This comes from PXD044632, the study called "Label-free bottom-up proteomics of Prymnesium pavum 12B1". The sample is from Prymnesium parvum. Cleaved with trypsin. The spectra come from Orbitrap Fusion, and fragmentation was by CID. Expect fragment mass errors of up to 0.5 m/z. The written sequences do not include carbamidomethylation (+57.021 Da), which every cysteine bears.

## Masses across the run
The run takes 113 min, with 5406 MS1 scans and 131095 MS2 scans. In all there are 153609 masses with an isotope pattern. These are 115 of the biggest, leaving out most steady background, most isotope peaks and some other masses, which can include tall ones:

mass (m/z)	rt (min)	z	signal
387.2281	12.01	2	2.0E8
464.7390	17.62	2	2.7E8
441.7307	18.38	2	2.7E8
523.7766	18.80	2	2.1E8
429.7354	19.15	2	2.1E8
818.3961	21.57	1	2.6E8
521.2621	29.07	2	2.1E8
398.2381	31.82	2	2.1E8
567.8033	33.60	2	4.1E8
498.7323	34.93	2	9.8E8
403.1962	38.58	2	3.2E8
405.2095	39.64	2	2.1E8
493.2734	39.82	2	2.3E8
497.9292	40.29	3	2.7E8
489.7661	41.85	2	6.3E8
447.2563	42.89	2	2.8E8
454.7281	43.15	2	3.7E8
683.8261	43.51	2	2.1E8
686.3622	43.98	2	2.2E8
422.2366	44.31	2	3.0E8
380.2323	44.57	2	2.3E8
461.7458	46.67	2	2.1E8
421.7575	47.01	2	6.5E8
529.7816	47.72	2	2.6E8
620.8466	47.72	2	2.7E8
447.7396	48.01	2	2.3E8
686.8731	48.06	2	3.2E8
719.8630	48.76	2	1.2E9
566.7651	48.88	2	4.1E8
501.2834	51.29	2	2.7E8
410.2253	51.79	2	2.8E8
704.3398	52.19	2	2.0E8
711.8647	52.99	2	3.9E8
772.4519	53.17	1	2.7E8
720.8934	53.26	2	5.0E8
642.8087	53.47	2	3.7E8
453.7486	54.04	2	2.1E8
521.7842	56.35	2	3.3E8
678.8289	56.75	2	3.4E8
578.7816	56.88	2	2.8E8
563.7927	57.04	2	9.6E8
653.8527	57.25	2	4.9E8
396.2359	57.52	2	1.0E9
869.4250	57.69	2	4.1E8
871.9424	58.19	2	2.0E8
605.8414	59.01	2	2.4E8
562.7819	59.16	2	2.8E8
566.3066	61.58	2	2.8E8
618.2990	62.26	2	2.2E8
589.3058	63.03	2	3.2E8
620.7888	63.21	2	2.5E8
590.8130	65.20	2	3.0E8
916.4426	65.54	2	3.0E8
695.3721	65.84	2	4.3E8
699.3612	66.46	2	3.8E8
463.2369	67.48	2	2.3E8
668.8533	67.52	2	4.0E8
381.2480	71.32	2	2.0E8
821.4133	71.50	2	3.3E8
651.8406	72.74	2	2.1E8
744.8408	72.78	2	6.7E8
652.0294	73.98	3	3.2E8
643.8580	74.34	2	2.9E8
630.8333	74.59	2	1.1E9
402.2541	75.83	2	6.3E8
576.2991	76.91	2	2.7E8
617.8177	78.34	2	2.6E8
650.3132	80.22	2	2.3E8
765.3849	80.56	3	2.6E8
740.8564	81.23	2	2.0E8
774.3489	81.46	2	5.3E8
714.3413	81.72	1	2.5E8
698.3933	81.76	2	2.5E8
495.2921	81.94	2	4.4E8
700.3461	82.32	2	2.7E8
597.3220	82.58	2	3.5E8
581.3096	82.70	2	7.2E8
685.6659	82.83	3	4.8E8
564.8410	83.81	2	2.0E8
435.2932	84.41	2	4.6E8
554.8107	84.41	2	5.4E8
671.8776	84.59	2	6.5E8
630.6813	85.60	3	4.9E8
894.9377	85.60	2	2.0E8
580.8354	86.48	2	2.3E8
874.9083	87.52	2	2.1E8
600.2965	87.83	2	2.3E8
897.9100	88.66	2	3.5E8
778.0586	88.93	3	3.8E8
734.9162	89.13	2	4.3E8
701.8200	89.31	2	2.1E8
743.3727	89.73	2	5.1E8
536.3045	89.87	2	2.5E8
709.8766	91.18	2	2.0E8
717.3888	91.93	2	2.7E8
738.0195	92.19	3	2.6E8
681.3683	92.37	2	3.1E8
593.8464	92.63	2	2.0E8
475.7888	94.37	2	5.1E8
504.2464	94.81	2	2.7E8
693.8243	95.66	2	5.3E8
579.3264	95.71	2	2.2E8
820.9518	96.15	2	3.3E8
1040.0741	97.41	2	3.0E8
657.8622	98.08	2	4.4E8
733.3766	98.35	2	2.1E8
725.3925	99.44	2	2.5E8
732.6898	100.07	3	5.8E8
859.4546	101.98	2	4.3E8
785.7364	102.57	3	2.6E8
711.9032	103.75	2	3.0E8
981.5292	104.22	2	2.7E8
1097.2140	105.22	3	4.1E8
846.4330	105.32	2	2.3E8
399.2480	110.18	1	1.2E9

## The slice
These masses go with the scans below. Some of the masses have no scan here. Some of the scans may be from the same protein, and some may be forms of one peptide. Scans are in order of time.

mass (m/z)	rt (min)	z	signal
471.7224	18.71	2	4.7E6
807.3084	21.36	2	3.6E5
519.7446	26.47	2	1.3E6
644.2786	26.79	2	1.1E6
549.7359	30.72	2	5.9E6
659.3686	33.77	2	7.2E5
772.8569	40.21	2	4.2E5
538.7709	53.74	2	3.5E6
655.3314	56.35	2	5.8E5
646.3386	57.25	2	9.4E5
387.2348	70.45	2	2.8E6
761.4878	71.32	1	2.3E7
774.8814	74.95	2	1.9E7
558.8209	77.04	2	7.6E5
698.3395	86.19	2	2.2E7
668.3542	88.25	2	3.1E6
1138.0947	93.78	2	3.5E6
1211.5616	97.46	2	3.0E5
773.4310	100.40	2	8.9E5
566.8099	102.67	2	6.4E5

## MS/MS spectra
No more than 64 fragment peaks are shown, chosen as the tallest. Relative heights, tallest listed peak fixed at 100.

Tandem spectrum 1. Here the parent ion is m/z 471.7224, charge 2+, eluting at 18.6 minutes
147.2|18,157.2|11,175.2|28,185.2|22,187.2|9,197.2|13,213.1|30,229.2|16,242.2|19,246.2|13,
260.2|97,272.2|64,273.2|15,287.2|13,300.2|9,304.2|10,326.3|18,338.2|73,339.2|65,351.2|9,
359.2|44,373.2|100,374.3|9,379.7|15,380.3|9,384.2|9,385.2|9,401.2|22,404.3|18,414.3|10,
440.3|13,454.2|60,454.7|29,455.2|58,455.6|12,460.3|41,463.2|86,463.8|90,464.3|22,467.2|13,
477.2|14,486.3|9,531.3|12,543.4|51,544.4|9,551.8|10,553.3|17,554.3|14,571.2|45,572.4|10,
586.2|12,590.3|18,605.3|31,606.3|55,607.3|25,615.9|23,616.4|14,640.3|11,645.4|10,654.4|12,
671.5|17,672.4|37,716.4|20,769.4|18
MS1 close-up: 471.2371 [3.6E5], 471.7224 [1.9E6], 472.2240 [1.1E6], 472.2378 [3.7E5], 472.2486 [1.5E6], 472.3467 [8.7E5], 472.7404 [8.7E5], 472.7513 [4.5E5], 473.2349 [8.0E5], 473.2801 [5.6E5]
Peak annotations: -
Sequence: none found

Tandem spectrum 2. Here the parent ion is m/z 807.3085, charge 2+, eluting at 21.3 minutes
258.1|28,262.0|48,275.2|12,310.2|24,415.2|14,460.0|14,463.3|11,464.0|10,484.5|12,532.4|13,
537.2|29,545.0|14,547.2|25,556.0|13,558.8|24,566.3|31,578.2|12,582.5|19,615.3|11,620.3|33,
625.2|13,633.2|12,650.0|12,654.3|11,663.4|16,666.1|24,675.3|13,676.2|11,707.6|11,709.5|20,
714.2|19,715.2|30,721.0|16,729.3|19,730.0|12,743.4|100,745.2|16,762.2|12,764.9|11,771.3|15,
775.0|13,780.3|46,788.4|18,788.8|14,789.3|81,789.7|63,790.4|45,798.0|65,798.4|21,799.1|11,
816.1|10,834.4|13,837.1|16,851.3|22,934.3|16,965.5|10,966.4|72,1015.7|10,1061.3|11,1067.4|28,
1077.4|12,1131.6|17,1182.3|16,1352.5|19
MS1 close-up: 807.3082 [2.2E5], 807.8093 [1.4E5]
Peak annotations: 262.0 [y2]; 537.2 [y4]; 780.3 [y6]; 851.3 [y7]; 966.4 [y8]; 1067.4 [y9]; 1182.3 [y10]; 715.2 [y12++]; 547.2 [b5]; 834.4 [b8]; 1077.4 [b10]; 1352.5 [b12]; 762.2 [y6-H2O]; 745.2 [b7-H2O]; 620.3 [a6]; 798.0 [parent-H2O++]
Sequence: IASCDTDANECDSR
Chance of being right: 0.99
Close rivals: n/a
From: ubiquitinyl hydrolase 1 (AB1Y20_019635, A0AB34JUM4)

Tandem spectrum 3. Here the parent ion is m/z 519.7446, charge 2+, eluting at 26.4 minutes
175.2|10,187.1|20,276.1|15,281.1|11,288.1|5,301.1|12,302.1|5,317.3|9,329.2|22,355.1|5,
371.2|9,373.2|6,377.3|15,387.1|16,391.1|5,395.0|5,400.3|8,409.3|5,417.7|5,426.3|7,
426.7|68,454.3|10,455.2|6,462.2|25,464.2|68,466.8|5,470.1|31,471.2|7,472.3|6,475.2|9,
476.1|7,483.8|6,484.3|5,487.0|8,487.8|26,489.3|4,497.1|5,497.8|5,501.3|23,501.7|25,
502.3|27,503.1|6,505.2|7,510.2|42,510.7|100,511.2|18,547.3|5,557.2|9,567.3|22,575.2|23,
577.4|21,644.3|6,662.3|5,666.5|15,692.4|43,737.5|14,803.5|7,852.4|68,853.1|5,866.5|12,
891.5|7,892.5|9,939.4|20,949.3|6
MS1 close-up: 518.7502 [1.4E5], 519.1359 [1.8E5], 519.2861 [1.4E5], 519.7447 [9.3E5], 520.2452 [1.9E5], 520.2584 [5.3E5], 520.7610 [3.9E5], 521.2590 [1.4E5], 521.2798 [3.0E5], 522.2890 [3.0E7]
Peak annotations: 175.2 [y1]; 276.1 [y2]; 377.3 [y3]; 464.2 [y4]; 577.4 [y5]; 692.4 [y6]; 852.4 [y7]; 426.7 [y7++]; 939.4 [y8]; 470.1 [y8++]; 187.1 [b2]; 462.2 [b4]; 575.2 [b5]; 662.3 [b6]; 329.2 [b3-H2O]; 557.2 [b5-H2O]; 644.3 [b6-H2O]; 547.3 [a5]; 510.7 [parent-H2O++]
Sequence: VSCDLSTTR
Chance of being right: 0.99
Close rivals: n/a
From: Uncharacterized protein (AB1Y20_006028, A0AB34J3F0)

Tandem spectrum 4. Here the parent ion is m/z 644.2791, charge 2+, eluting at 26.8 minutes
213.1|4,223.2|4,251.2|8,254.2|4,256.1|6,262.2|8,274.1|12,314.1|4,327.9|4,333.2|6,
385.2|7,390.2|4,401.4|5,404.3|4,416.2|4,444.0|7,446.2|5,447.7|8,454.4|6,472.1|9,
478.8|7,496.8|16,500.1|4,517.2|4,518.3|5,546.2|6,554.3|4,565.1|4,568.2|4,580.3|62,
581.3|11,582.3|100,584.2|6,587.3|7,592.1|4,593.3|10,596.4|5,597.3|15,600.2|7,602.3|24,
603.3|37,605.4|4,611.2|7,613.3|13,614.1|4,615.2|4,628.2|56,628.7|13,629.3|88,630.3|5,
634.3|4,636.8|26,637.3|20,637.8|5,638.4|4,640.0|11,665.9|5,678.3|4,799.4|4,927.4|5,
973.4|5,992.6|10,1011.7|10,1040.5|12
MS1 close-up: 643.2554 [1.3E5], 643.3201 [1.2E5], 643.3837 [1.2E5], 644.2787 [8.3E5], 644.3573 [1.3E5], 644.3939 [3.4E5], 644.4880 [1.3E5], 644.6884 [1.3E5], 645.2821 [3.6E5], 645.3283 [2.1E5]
Peak annotations: -
Sequence: unknown

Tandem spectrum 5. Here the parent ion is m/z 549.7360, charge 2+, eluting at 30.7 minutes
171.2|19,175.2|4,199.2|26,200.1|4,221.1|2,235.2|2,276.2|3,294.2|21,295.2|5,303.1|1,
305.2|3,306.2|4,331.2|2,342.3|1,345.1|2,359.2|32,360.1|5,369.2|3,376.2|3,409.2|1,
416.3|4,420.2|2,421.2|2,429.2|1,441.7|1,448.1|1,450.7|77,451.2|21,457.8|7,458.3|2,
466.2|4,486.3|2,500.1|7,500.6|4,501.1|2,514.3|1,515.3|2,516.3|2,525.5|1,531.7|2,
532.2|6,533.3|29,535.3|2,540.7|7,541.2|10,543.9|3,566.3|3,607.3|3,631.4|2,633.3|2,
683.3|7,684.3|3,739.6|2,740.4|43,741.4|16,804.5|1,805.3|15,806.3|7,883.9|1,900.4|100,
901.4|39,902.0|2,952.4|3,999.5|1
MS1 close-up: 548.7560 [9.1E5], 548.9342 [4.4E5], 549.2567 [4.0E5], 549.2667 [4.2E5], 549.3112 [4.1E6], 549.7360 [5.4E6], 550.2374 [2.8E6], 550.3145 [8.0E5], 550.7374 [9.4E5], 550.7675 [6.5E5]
Peak annotations: 294.2 [y2]; 409.2 [y3]; 466.2 [y4]; 683.3 [y6]; 740.4 [y7]; 900.4 [y8]; 450.7 [y8++]; 199.2 [b2]; 359.2 [b3]; 416.3 [b4]; 805.3 [b8]; 952.4 [b9]; 276.2 [y2-H2O]; 171.2 [a2]; 360.1 [b3 13C]; 684.3 [y6 13C]; 741.4 [y7 13C]; 806.3 [b8 13C]; 901.4 [y8 13C]
Sequence: VVCGGCGDFK
Chance of being right: 0.99
Close rivals: n/a
From: Uncharacterized protein (AB1Y20_014577, A0AB34IEK0)

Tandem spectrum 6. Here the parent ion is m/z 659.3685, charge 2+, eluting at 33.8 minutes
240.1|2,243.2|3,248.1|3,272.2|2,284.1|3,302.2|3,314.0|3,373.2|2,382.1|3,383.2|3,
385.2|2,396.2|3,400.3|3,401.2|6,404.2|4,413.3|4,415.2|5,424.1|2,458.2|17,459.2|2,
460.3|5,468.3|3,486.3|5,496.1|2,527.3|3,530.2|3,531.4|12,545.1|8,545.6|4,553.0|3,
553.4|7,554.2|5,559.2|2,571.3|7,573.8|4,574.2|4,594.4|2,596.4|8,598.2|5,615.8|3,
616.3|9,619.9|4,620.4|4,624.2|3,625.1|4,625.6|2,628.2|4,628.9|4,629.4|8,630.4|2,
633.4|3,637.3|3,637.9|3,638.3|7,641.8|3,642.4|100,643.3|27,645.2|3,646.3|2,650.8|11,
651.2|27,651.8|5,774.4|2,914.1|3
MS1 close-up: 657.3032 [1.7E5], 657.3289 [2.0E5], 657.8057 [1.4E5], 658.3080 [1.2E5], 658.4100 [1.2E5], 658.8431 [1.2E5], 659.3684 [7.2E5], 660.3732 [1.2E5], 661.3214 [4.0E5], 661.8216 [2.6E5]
Peak annotations: -
Sequence: unknown

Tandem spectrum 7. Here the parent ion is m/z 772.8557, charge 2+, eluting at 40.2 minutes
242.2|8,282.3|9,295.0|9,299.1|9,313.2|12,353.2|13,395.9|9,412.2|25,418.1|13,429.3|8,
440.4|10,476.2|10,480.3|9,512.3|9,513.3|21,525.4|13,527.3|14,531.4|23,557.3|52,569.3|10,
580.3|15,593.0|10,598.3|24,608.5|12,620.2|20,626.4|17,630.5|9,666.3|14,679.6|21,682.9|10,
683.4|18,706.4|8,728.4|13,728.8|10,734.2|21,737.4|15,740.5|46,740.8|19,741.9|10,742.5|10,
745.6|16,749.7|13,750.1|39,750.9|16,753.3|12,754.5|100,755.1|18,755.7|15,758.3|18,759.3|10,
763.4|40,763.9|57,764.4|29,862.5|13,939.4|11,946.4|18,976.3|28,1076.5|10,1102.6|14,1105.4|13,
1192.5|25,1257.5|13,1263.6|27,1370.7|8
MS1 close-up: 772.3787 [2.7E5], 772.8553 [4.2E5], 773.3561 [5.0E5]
Peak annotations: 620.2 [y5]; 734.2 [y6]; 862.5 [y8]; 976.3 [y9]; 1105.4 [y10]; 1192.5 [y11]; 1263.6 [y12]; 737.4 [y14++]; 282.3 [b3]; 353.2 [b4]; 440.4 [b5]; 569.3 [b6]; 683.4 [b7]; 740.5 [b8]; 1257.5 [b13]; 1370.7 [b14]; 666.3 [b7-NH3]; 412.2 [a5]; 763.9 [parent-H2O++]
Sequence: APIASENGANGCDLR
Chance of being right: 0.99
Close rivals: n/a
From: ubiquitinyl hydrolase 1 (AB1Y20_019635, A0AB34JUM4)

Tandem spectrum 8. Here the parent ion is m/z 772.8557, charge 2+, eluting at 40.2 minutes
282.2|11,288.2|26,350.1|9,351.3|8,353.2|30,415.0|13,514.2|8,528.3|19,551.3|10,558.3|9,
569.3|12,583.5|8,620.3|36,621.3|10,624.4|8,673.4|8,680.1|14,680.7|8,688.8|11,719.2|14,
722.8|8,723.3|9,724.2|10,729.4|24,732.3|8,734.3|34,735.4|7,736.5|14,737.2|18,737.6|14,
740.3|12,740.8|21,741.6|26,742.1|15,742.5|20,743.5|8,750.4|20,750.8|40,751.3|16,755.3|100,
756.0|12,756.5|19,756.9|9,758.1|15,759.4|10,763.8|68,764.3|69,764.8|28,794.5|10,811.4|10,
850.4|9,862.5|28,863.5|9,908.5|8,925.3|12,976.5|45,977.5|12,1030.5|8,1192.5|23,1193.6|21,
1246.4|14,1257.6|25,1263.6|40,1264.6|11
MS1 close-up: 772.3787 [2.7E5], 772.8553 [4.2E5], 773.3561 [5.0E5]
Same precursor as scan 7 and at about the same time. The peaks in common include scan 7's b13, y5, y6, y8, y9, y11, y12 and y14++.
Peak annotations: 288.2 [y2]; 620.3 [y5]; 734.3 [y6]; 862.5 [y8]; 976.5 [y9]; 1192.5 [y11]; 1263.6 [y12]; 737.6 [y14++]; 282.2 [b3]; 353.2 [b4]; 569.3 [b6]; 740.3 [b8]; 811.4 [b9]; 1257.6 [b13]; 551.3 [b6-H2O]; 723.3 [b8-NH3]; 908.5 [b10-NH3]; 764.3 [parent-H2O++]; 621.3 [y5 13C]; 735.4 [y6 13C]; 863.5 [y8 13C]; 977.5 [y9 13C]; 1193.6 [y11 13C]; 1264.6 [y12 13C]
Sequence: APIASENGANGCDLR
Chance of being right: 0.99
Close rivals: n/a
From: ubiquitinyl hydrolase 1 (AB1Y20_019635, A0AB34JUM4)

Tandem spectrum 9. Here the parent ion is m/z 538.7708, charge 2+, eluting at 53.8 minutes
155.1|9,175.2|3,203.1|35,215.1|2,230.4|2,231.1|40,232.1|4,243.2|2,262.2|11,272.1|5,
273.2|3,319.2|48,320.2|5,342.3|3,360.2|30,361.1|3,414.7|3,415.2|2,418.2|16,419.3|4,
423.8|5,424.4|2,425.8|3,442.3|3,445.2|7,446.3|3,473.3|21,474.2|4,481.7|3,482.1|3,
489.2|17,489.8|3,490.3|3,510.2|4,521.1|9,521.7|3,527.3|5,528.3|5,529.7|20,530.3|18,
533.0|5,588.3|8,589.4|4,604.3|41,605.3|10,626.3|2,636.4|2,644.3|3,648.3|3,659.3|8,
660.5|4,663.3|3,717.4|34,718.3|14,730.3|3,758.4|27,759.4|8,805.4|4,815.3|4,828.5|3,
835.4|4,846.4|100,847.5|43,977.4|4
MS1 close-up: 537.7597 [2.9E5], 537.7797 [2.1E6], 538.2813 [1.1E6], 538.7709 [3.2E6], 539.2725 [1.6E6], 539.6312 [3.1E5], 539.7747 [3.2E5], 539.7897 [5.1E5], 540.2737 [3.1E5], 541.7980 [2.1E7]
Peak annotations: 175.2 [y1]; 262.2 [y2]; 319.2 [y3]; 418.2 [y4]; 604.3 [y6]; 717.4 [y7]; 846.4 [y8]; 423.8 [y8++]; 977.4 [y9]; 231.1 [b2]; 360.2 [b3]; 473.3 [b4]; 588.3 [b5]; 659.3 [b6]; 758.4 [b7]; 815.3 [b8]; 828.5 [y8-H2O]; 203.1 [a2]; 445.2 [a4]; 489.2 [y5 or y9++]; 529.7 [parent-H2O++]; 361.1 [b3 13C]; 419.3 [y4 13C]; 474.2 [b4 13C]; 589.4 [b5 13C]; 605.3 [y6 13C]; 718.3 [y7 13C]; 759.4 [b7 13C]; 847.5 [y8 13C]
Sequence: VMEIDAVGSR
Chance of being right: 0.99
Close rivals: n/a
From: phenylalanine--tRNA ligase (AB1Y20_021792, A0AB34JKF9)

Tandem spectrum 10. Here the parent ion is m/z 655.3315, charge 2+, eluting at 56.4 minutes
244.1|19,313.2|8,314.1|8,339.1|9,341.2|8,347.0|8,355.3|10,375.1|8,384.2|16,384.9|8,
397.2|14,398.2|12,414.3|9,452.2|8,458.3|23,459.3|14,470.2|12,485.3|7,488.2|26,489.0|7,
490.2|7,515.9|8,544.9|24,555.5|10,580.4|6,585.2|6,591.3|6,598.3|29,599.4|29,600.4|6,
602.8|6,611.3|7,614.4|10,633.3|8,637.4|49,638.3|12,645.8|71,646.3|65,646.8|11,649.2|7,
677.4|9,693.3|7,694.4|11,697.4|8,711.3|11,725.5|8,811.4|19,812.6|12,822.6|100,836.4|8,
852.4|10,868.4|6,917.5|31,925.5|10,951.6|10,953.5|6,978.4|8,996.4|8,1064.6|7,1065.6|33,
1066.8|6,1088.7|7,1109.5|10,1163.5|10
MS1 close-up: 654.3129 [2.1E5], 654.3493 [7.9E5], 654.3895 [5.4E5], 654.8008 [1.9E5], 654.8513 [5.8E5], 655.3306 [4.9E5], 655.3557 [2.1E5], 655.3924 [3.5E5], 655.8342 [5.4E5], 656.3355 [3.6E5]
Peak annotations: 458.3 [y4]; 725.5 [y7]; 822.6 [y8]; 951.6 [y9]; 488.2 [b5]; 585.2 [b6]; 852.4 [b9]; 1163.5 [b12]; 341.2 [b4-H2O]; 470.2 [b5-H2O]; 711.3 [a8]; 646.3 [parent-H2O++]; 489.0 [b5 13C]
Sequence: GDGEEPGPLPITK
Chance of being right: 0.85
Close rivals: n/a
From: ubiquitinyl hydrolase 1 (AB1Y20_019635, A0AB34JUM4)

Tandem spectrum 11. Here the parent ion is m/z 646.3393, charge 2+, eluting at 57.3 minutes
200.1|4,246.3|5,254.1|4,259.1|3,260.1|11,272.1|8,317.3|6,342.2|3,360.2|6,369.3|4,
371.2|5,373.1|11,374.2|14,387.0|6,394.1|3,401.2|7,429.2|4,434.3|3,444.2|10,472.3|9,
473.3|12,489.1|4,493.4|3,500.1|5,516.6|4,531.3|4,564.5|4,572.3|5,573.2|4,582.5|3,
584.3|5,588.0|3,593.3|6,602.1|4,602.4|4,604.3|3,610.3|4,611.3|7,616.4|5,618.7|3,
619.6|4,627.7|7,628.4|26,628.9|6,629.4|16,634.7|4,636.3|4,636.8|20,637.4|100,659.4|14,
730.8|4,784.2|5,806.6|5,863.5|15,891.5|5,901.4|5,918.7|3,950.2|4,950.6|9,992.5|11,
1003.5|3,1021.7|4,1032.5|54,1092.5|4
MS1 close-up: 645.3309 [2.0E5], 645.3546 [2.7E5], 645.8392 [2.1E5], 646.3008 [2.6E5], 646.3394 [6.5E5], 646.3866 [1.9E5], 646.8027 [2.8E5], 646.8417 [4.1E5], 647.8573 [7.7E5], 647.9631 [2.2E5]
Peak annotations: 246.3 [y2]; 317.3 [y3]; 374.2 [y4]; 473.3 [y5]; 572.3 [y6]; 659.4 [y7]; 863.5 [y9]; 950.6 [y10]; 1092.5 [y12]; 200.1 [b2]; 342.2 [b4]; 429.2 [b5]; 1003.5 [y11-H2O]; 254.1 [b3-NH3]; 901.4 [b10-NH3]; 401.2 [a5]; 637.4 [parent-H2O++]
Sequence: QAAASGFSVVGAAR
Chance of being right: 0.99
Close rivals: n/a
From: Uncharacterized protein (AB1Y20_006028, A0AB34J3F0)

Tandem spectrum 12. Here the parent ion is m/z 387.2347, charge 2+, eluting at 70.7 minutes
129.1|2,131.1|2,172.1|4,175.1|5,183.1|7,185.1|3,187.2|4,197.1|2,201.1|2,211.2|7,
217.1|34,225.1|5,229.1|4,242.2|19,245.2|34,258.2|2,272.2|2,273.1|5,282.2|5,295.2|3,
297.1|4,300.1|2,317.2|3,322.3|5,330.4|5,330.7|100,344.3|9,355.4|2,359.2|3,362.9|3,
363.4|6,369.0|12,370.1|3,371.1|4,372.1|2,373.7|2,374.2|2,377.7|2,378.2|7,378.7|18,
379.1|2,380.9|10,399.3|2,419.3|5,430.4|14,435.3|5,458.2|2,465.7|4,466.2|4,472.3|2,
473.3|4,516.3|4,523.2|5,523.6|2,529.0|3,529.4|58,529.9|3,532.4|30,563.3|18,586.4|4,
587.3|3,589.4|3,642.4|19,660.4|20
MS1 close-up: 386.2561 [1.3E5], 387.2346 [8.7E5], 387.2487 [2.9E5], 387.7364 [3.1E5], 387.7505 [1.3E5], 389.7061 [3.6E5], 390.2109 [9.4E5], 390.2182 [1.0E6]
Peak annotations: 175.1 [y1]; 322.3 [y2]; 419.3 [y3]; 532.4 [y4]; 589.4 [y5]; 660.4 [y6]; 330.7 [y6++]; 185.1 [b2]; 242.2 [b3]; 355.4 [b4]; 642.4 [y6-H2O]
Sequence: LAGLPFR
Chance of being right: 0.99
Close rivals: n/a
From: ubiquitinyl hydrolase 1 (AB1Y20_019635, A0AB34JUM4)

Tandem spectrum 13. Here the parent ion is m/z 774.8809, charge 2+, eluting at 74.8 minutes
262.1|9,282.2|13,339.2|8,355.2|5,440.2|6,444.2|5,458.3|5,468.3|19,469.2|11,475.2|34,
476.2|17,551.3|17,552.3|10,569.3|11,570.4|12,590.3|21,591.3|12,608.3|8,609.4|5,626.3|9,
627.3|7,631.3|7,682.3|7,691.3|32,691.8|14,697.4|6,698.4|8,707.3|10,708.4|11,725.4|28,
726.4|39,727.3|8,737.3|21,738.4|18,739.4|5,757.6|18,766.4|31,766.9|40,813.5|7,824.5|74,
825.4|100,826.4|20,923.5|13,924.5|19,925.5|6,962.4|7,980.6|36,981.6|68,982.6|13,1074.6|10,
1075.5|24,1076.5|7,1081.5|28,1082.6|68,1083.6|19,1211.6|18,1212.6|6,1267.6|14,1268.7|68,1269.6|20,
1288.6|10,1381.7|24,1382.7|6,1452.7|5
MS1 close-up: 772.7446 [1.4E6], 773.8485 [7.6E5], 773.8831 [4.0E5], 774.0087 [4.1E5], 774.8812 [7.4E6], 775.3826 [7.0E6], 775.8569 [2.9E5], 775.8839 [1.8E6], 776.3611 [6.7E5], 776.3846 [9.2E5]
Peak annotations: 262.1 [y2]; 475.2 [y4]; 590.3 [y5]; 737.3 [y6]; 824.5 [y7]; 923.5 [y8]; 980.6 [y9]; 1081.5 [y10]; 1267.6 [y12]; 691.3 [y13++]; 726.4 [y14++]; 282.2 [b3]; 339.2 [b4]; 468.3 [b5]; 569.3 [b6]; 626.3 [b7]; 725.4 [b8]; 1074.6 [b11]; 458.3 [y4-NH3]; 962.4 [y9-H2O]; 551.3 [b6-H2O]; 608.3 [b7-H2O]; 707.3 [b8-H2O]; 440.2 [a5]; 697.4 [a8]
Sequence: PAIGETGVSFDNVSR
Chance of being right: 0.99
Close rivals: n/a
From: Uncharacterized protein (AB1Y20_014577, A0AB34IEK0)

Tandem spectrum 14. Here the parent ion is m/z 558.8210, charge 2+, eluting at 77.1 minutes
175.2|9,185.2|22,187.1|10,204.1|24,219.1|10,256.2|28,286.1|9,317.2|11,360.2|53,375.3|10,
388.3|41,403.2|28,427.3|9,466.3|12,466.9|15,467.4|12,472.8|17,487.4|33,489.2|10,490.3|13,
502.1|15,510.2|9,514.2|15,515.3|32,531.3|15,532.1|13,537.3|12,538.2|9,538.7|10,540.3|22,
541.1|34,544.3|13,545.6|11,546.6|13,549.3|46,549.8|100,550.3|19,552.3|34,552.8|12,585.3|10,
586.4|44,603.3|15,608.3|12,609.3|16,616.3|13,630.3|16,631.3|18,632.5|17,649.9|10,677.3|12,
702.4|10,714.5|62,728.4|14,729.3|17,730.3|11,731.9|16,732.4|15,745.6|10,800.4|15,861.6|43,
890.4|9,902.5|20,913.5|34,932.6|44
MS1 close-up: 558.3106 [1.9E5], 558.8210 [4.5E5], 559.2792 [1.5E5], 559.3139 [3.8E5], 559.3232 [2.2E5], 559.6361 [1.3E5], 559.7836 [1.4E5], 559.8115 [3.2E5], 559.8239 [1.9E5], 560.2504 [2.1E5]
Peak annotations: 204.1 [y2]; 317.2 [y3]; 388.3 [y4]; 487.4 [y5]; 586.4 [y6]; 714.5 [y7]; 861.6 [y8]; 932.6 [y9]; 466.9 [y9++]; 515.3 [y10++]; 185.2 [b2]; 256.2 [b3]; 403.2 [b4]; 531.3 [b5]; 630.3 [b6]; 913.5 [b9]; 375.3 [a4]; 549.8 [parent-H2O++]
Sequence: SPAFQVVALGK
Chance of being right: 0.99
Close rivals: n/a
From: ubiquitinyl hydrolase 1 (AB1Y20_019635, A0AB34JUM4)

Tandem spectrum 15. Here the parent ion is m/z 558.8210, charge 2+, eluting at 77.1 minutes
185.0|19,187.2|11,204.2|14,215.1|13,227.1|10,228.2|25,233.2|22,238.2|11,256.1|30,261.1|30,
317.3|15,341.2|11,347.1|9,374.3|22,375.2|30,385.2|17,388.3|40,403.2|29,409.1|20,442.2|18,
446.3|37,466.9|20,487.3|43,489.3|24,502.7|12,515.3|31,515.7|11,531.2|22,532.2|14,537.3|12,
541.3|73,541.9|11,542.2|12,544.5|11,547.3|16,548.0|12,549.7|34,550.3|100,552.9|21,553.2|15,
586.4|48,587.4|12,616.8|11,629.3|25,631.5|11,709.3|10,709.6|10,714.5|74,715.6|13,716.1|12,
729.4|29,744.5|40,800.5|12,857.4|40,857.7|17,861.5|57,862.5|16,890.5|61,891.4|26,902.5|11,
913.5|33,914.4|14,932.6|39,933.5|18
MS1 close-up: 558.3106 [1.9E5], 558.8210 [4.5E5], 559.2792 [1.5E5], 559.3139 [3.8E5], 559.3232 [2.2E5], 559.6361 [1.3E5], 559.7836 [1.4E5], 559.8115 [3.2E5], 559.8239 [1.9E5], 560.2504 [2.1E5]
The same precursor as scan 14 and at about the same time. The peaks in common include that scan's y4, y5, y6, y7, y8, y9, y9++ and y10++.
Peak annotations: 204.2 [y2]; 317.3 [y3]; 388.3 [y4]; 487.3 [y5]; 586.4 [y6]; 714.5 [y7]; 861.5 [y8]; 932.6 [y9]; 466.9 [y9++]; 515.3 [y10++]; 185.0 [b2]; 256.1 [b3]; 403.2 [b4]; 531.2 [b5]; 729.4 [b7]; 800.5 [b8]; 913.5 [b9]; 187.2 [y2-NH3]; 238.2 [b3-H2O]; 385.2 [b4-H2O]; 228.2 [a3]; 375.2 [a4]; 549.7 [parent-H2O++]; 587.4 [y6 13C]; 715.6 [y7 13C]; 862.5 [y8 13C]; 914.4 [b9 13C]; 933.5 [y9 13C]
Sequence: SPAFQVVALGK
Chance of being right: 0.99
Close rivals: n/a
From: ubiquitinyl hydrolase 1 (AB1Y20_019635, A0AB34JUM4)

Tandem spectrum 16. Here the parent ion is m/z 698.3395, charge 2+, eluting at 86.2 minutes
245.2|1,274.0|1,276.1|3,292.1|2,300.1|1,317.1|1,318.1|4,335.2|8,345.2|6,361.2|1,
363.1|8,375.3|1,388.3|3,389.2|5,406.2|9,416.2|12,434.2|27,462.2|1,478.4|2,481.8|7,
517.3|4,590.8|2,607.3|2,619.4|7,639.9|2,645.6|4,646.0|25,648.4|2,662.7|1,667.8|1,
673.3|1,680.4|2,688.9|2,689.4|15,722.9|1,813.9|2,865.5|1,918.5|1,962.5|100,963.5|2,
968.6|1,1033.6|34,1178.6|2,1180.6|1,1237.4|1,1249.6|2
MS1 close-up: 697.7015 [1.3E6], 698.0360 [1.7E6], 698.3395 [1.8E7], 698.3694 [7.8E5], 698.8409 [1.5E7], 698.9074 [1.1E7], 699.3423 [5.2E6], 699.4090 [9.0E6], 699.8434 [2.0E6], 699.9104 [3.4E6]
Peak annotations: 607.3 [y5]; 962.5 [y8]; 481.8 [y8++]; 1033.6 [y9]; 517.3 [y9++]; 619.4 [y11++]; 363.1 [b4]; 434.2 [b5]; 1178.6 [b11]; 1249.6 [b12]; 345.2 [b4-H2O]; 416.2 [b5-H2O]; 335.2 [a4]; 406.2 [a5]; 689.4 [parent-H2O++]; 963.5 [y8 13C]
Sequence: ASGFAPEEEFLAK
Chance of being right: 0.99
Close rivals: n/a
From: Uncharacterized protein (AB1Y20_014577, A0AB34IEK0)

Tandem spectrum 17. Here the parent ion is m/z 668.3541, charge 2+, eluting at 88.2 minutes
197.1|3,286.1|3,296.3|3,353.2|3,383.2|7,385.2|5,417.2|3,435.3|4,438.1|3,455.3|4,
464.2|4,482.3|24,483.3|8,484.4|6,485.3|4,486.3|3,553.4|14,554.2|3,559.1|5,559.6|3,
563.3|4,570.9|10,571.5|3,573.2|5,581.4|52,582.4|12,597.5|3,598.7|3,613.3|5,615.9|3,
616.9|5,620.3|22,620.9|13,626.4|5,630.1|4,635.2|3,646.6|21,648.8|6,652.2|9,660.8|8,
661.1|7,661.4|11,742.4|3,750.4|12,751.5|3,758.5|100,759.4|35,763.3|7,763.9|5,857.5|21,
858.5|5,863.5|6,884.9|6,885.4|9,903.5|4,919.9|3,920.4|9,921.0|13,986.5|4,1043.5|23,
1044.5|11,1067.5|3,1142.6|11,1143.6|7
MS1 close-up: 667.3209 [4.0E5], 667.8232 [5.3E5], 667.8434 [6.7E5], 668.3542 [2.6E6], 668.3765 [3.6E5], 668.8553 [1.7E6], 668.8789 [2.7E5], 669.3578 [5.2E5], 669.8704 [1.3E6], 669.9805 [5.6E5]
Peak annotations: -
Sequence: no confident match

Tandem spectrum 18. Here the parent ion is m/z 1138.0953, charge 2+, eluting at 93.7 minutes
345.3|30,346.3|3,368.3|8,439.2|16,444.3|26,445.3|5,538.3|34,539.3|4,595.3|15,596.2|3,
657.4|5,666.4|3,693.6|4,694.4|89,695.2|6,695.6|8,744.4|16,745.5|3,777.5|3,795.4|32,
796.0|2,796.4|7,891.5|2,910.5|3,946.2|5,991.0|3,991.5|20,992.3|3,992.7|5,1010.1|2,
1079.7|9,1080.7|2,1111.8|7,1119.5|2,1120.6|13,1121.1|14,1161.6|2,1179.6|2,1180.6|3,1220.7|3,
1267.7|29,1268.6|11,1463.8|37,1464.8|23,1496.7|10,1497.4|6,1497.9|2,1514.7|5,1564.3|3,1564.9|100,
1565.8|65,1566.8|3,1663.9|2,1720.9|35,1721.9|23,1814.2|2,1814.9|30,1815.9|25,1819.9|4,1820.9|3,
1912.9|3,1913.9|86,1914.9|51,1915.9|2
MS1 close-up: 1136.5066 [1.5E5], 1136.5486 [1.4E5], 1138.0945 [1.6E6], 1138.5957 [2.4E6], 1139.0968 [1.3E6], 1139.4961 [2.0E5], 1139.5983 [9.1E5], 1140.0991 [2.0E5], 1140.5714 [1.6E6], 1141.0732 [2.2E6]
Peak annotations: 345.3 [y3]; 444.3 [y4]; 657.4 [y7]; 744.4 [y8]; 1079.7 [y11]; 1180.6 [y12]; 1267.7 [y13]; 1463.8 [y15]; 1564.9 [y16]; 1663.9 [y17]; 1720.9 [y18]; 1819.9 [y19]; 910.5 [y19++]; 946.2 [y20++]; 1010.1 [y22++]; 368.3 [b4-NH3]; 439.2 [b5-NH3]; 538.3 [b6-NH3]; 595.3 [b7-NH3]; 694.4 [b8-NH3]; 795.4 [b9-NH3]; 991.5 [b11-NH3]; 1179.6 [b13-NH3]; 1514.7 [b16-NH3]; 1814.9 [b20-NH3]; 1912.9 [b21-H2O]; 1913.9 [b21-NH3]; 445.3 [y4 13C]; 539.3 [b6-NH3 13C]; 596.2 [b7-NH3 13C]; 695.2 [b8-NH3 13C]; 745.5 [y8 13C]; 1080.7 [y11 13C]; 1268.6 [y13 13C]; 1464.8 [y15 13C]; 1565.8 [y16 13C]; 1721.9 [y18 13C]; 1815.9 [b20-NH3 13C]; 1820.9 [y19 13C]; 1914.9 [b21-NH3 13C]
Sequence: QQGAAVGVTPVSTSTFSGGVVPTK
Chance of being right: 0.99
Close rivals: n/a
From: Uncharacterized protein (AB1Y20_003827, A0AB34J8D8)

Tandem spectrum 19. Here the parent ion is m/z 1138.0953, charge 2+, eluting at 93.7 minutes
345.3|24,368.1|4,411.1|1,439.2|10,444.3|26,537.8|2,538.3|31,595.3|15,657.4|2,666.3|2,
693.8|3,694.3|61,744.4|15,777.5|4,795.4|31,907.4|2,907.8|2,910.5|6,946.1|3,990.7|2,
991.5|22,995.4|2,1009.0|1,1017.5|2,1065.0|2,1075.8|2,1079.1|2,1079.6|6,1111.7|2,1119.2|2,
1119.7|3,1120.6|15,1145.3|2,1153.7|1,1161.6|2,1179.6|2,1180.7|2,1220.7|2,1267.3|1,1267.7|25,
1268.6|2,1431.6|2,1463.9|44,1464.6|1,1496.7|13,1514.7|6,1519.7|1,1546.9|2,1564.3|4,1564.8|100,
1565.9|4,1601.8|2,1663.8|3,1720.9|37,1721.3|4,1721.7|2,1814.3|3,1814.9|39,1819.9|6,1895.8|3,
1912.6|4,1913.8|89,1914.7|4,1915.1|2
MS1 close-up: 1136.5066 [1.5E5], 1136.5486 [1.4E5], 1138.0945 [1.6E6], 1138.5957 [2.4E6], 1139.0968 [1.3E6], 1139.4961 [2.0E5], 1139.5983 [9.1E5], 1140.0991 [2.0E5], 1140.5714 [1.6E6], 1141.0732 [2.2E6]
The same precursor as scan 18 and at about the same time. The peaks in common include that scan's y13, y15, y16, y17, y18, y19, y19++ and y20++.
Peak annotations: 345.3 [y3]; 444.3 [y4]; 657.4 [y7]; 744.4 [y8]; 1079.6 [y11]; 1180.7 [y12]; 1267.7 [y13]; 1463.9 [y15]; 1564.8 [y16]; 1663.8 [y17]; 1720.9 [y18]; 1819.9 [y19]; 910.5 [y19++]; 946.1 [y20++]; 1546.9 [y16-H2O]; 368.1 [b4-NH3]; 439.2 [b5-NH3]; 538.3 [b6-NH3]; 595.3 [b7-NH3]; 694.3 [b8-NH3]; 795.4 [b9-NH3]; 991.5 [b11-NH3]; 1514.7 [b16-NH3]; 1601.8 [b17-NH3]; 1814.9 [b20-NH3]; 1913.8 [b21-NH3]; 1268.6 [y13 13C]; 1565.9 [y16 13C]; 1914.7 [b21-NH3 13C]
Sequence: QQGAAVGVTPVSTSTFSGGVVPTK
Chance of being right: 0.99
Close rivals: n/a
From: Uncharacterized protein (AB1Y20_003827, A0AB34J8D8)

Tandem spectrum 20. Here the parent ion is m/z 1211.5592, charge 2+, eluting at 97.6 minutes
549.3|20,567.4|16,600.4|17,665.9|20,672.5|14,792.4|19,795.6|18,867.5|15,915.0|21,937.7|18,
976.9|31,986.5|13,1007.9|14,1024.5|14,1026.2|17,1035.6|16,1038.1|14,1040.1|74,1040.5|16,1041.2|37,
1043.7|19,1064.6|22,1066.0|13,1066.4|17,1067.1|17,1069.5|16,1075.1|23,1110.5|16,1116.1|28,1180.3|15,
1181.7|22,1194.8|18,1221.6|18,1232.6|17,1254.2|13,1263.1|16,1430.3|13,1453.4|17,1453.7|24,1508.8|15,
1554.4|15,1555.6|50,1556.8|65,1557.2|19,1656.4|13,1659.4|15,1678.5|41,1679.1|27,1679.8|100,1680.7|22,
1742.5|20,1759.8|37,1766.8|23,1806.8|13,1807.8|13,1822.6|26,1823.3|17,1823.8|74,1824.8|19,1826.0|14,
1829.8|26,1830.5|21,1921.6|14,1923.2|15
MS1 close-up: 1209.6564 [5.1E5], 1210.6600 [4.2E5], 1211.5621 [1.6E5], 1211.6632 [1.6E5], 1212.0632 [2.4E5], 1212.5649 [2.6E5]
Peak annotations: 549.3 [y5]; 795.6 [y7]; 1678.5 [y15]; 1822.6 [y17]; 1075.1 [y20++]; 600.4 [b5]; 1556.8 [b14]; 1040.5 [b10-NH3]
Sequence: ICQVVGSPSEQEIEAMDSPFAK
Chance of being right: 0.90
Close rivals: n/a
From: Mitogen-activated protein kinase (AB1Y20_018500, A0AB34JPF2)

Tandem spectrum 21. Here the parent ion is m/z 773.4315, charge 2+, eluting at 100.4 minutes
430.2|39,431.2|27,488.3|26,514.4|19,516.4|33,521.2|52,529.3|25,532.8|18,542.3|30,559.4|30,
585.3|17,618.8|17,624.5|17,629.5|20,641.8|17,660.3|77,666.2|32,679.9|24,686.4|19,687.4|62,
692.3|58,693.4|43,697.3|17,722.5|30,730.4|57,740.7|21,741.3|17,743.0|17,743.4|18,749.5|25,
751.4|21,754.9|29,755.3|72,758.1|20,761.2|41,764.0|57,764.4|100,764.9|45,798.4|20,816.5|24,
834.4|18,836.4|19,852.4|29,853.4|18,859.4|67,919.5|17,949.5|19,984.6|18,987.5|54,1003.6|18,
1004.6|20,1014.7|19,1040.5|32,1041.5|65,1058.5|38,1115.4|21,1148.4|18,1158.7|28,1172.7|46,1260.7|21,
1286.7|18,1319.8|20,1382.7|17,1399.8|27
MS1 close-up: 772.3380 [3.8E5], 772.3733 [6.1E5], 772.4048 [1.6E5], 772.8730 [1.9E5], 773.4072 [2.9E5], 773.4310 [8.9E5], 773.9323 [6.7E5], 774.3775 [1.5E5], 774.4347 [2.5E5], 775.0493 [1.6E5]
Peak annotations: 516.4 [y4]; 629.5 [y5]; 730.4 [y6]; 859.4 [y7]; 430.2 [y7++]; 987.5 [y8]; 1058.5 [y9]; 1172.7 [y10]; 1319.8 [y11]; 660.3 [y11++]; 488.3 [b4]; 559.4 [b5]; 687.4 [b6]; 816.5 [b7]; 1158.7 [b10]; 1286.7 [b11]; 1399.8 [b12]; 542.3 [b5-NH3]; 798.4 [b7-H2O]; 1382.7 [b12-NH3]; 764.4 [parent-H2O++]
Sequence: LLFNAQETLQQLK
Chance of being right: 0.99
Close rivals: n/a
From: ubiquitinyl hydrolase 1 (AB1Y20_019635, A0AB34JUM4)

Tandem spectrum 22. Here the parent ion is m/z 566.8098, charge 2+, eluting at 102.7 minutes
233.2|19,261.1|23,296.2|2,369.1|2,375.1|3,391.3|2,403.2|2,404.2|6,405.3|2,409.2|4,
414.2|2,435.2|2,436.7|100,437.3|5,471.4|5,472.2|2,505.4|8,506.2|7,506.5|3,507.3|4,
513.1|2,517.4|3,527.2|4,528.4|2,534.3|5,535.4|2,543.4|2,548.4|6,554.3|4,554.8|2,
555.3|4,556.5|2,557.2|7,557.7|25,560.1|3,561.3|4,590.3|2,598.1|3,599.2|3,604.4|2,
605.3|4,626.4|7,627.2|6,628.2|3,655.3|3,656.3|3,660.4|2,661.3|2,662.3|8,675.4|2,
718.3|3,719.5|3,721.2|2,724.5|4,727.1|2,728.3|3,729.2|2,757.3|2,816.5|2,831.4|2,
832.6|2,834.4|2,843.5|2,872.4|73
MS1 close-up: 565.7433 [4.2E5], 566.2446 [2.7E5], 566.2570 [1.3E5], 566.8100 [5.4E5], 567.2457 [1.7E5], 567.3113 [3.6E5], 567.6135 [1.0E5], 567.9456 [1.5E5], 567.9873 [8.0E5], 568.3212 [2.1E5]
Peak annotations: 403.2 [y3]; 534.3 [y4]; 662.3 [y5]; 872.4 [y7]; 436.7 [y7++]; 261.1 [b2]; 471.4 [b4]; 843.5 [b7]; 233.2 [a2]; 557.7 [parent-H2O++]; 535.4 [y4 13C]
Sequence: FLPLQMLDR
Chance of being right: 0.98
Close rivals: n/a
From: ubiquitinyl hydrolase 1 (AB1Y20_019635, A0AB34JUM4)

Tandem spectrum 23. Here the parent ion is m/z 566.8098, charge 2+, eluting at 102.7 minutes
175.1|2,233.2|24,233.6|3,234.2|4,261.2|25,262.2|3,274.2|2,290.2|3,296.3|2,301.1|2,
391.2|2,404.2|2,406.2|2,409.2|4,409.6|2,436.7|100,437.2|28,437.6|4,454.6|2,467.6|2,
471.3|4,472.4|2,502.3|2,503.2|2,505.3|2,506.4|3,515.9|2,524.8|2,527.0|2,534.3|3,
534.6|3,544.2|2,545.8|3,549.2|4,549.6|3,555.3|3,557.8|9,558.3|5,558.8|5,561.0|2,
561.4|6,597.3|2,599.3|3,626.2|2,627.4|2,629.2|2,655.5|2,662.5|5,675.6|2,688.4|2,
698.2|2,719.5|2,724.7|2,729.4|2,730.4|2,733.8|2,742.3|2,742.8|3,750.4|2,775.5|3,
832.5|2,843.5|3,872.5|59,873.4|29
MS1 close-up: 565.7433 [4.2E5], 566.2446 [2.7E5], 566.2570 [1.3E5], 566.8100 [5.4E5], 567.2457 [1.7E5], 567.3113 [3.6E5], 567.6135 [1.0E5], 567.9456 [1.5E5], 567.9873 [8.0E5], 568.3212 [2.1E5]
The same precursor as scan 22 and at about the same time. Recurring here: that scan's b2, b4, b7, y4, y5, y7 and y7++.
Peak annotations: 290.2 [y2]; 534.3 [y4]; 662.5 [y5]; 775.5 [y6]; 872.5 [y7]; 436.7 [y7++]; 261.2 [b2]; 471.3 [b4]; 599.3 [b5]; 843.5 [b7]; 233.2 [a2]; 557.8 [parent-H2O++]; 873.4 [y7 13C]
Sequence: FLPLQMLDR
Chance of being right: 0.99
Close rivals: n/a
From: ubiquitinyl hydrolase 1 (AB1Y20_019635, A0AB34JUM4)

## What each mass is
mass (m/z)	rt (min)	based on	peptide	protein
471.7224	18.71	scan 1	unassigned	-
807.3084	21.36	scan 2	IASCDTDANECDSR	ubiquitinyl hydrolase 1 (A0AB34JUM4)
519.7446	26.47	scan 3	VSCDLSTTR	Uncharacterized protein (A0AB34J3F0)
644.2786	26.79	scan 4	unassigned	-
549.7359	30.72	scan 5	VVCGGCGDFK	Uncharacterized protein (A0AB34IEK0)
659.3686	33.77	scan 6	unassigned	-
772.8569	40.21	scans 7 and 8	APIASENGANGCDLR	ubiquitinyl hydrolase 1 (A0AB34JUM4)
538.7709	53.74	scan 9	VMEIDAVGSR	phenylalanine--tRNA ligase (A0AB34JKF9)
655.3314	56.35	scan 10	GDGEEPGPLPITK	ubiquitinyl hydrolase 1 (A0AB34JUM4)
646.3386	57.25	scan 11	QAAASGFSVVGAAR	Uncharacterized protein (A0AB34J3F0)
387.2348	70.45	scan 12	LAGLPFR	ubiquitinyl hydrolase 1 (A0AB34JUM4)
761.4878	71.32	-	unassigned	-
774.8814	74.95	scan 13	PAIGETGVSFDNVSR	Uncharacterized protein (A0AB34IEK0)
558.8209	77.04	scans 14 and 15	SPAFQVVALGK	ubiquitinyl hydrolase 1 (A0AB34JUM4)
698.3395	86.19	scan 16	ASGFAPEEEFLAK	Uncharacterized protein (A0AB34IEK0)
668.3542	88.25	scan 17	unassigned	-
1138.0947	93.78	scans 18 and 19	QQGAAVGVTPVSTSTFSGGVVPTK	Uncharacterized protein (A0AB34J8D8)
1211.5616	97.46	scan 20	ICQVVGSPSEQEIEAMDSPFAK	Mitogen-activated protein kinase (A0AB34JPF2)
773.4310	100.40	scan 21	LLFNAQETLQQLK	ubiquitinyl hydrolase 1 (A0AB34JUM4)
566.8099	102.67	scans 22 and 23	FLPLQMLDR	ubiquitinyl hydrolase 1 (A0AB34JUM4)

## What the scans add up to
- Scans 2, 7, 8, 10, 12, 14, 15, 21, 22 and 23: 7 peptides of ubiquitinyl hydrolase 1 (AB1Y20_019635, A0AB34JUM4). These scans cover residues 1125-1135, 1615-1621, 3294-3306, 4242-4250, 4523-4535, 4950-4964 and 5749-5762 of its 6363 residues.
- Scans 3 and 11: 2 peptides of Uncharacterized protein (AB1Y20_006028, A0AB34J3F0). These scans cover residues 44-57 and 80-88 of its 528 residues.
- Scans 5, 13 and 16: 3 peptides of Uncharacterized protein (AB1Y20_014577, A0AB34IEK0). These scans cover residues 2-16, 61-70 and 85-97 of its 117 residues.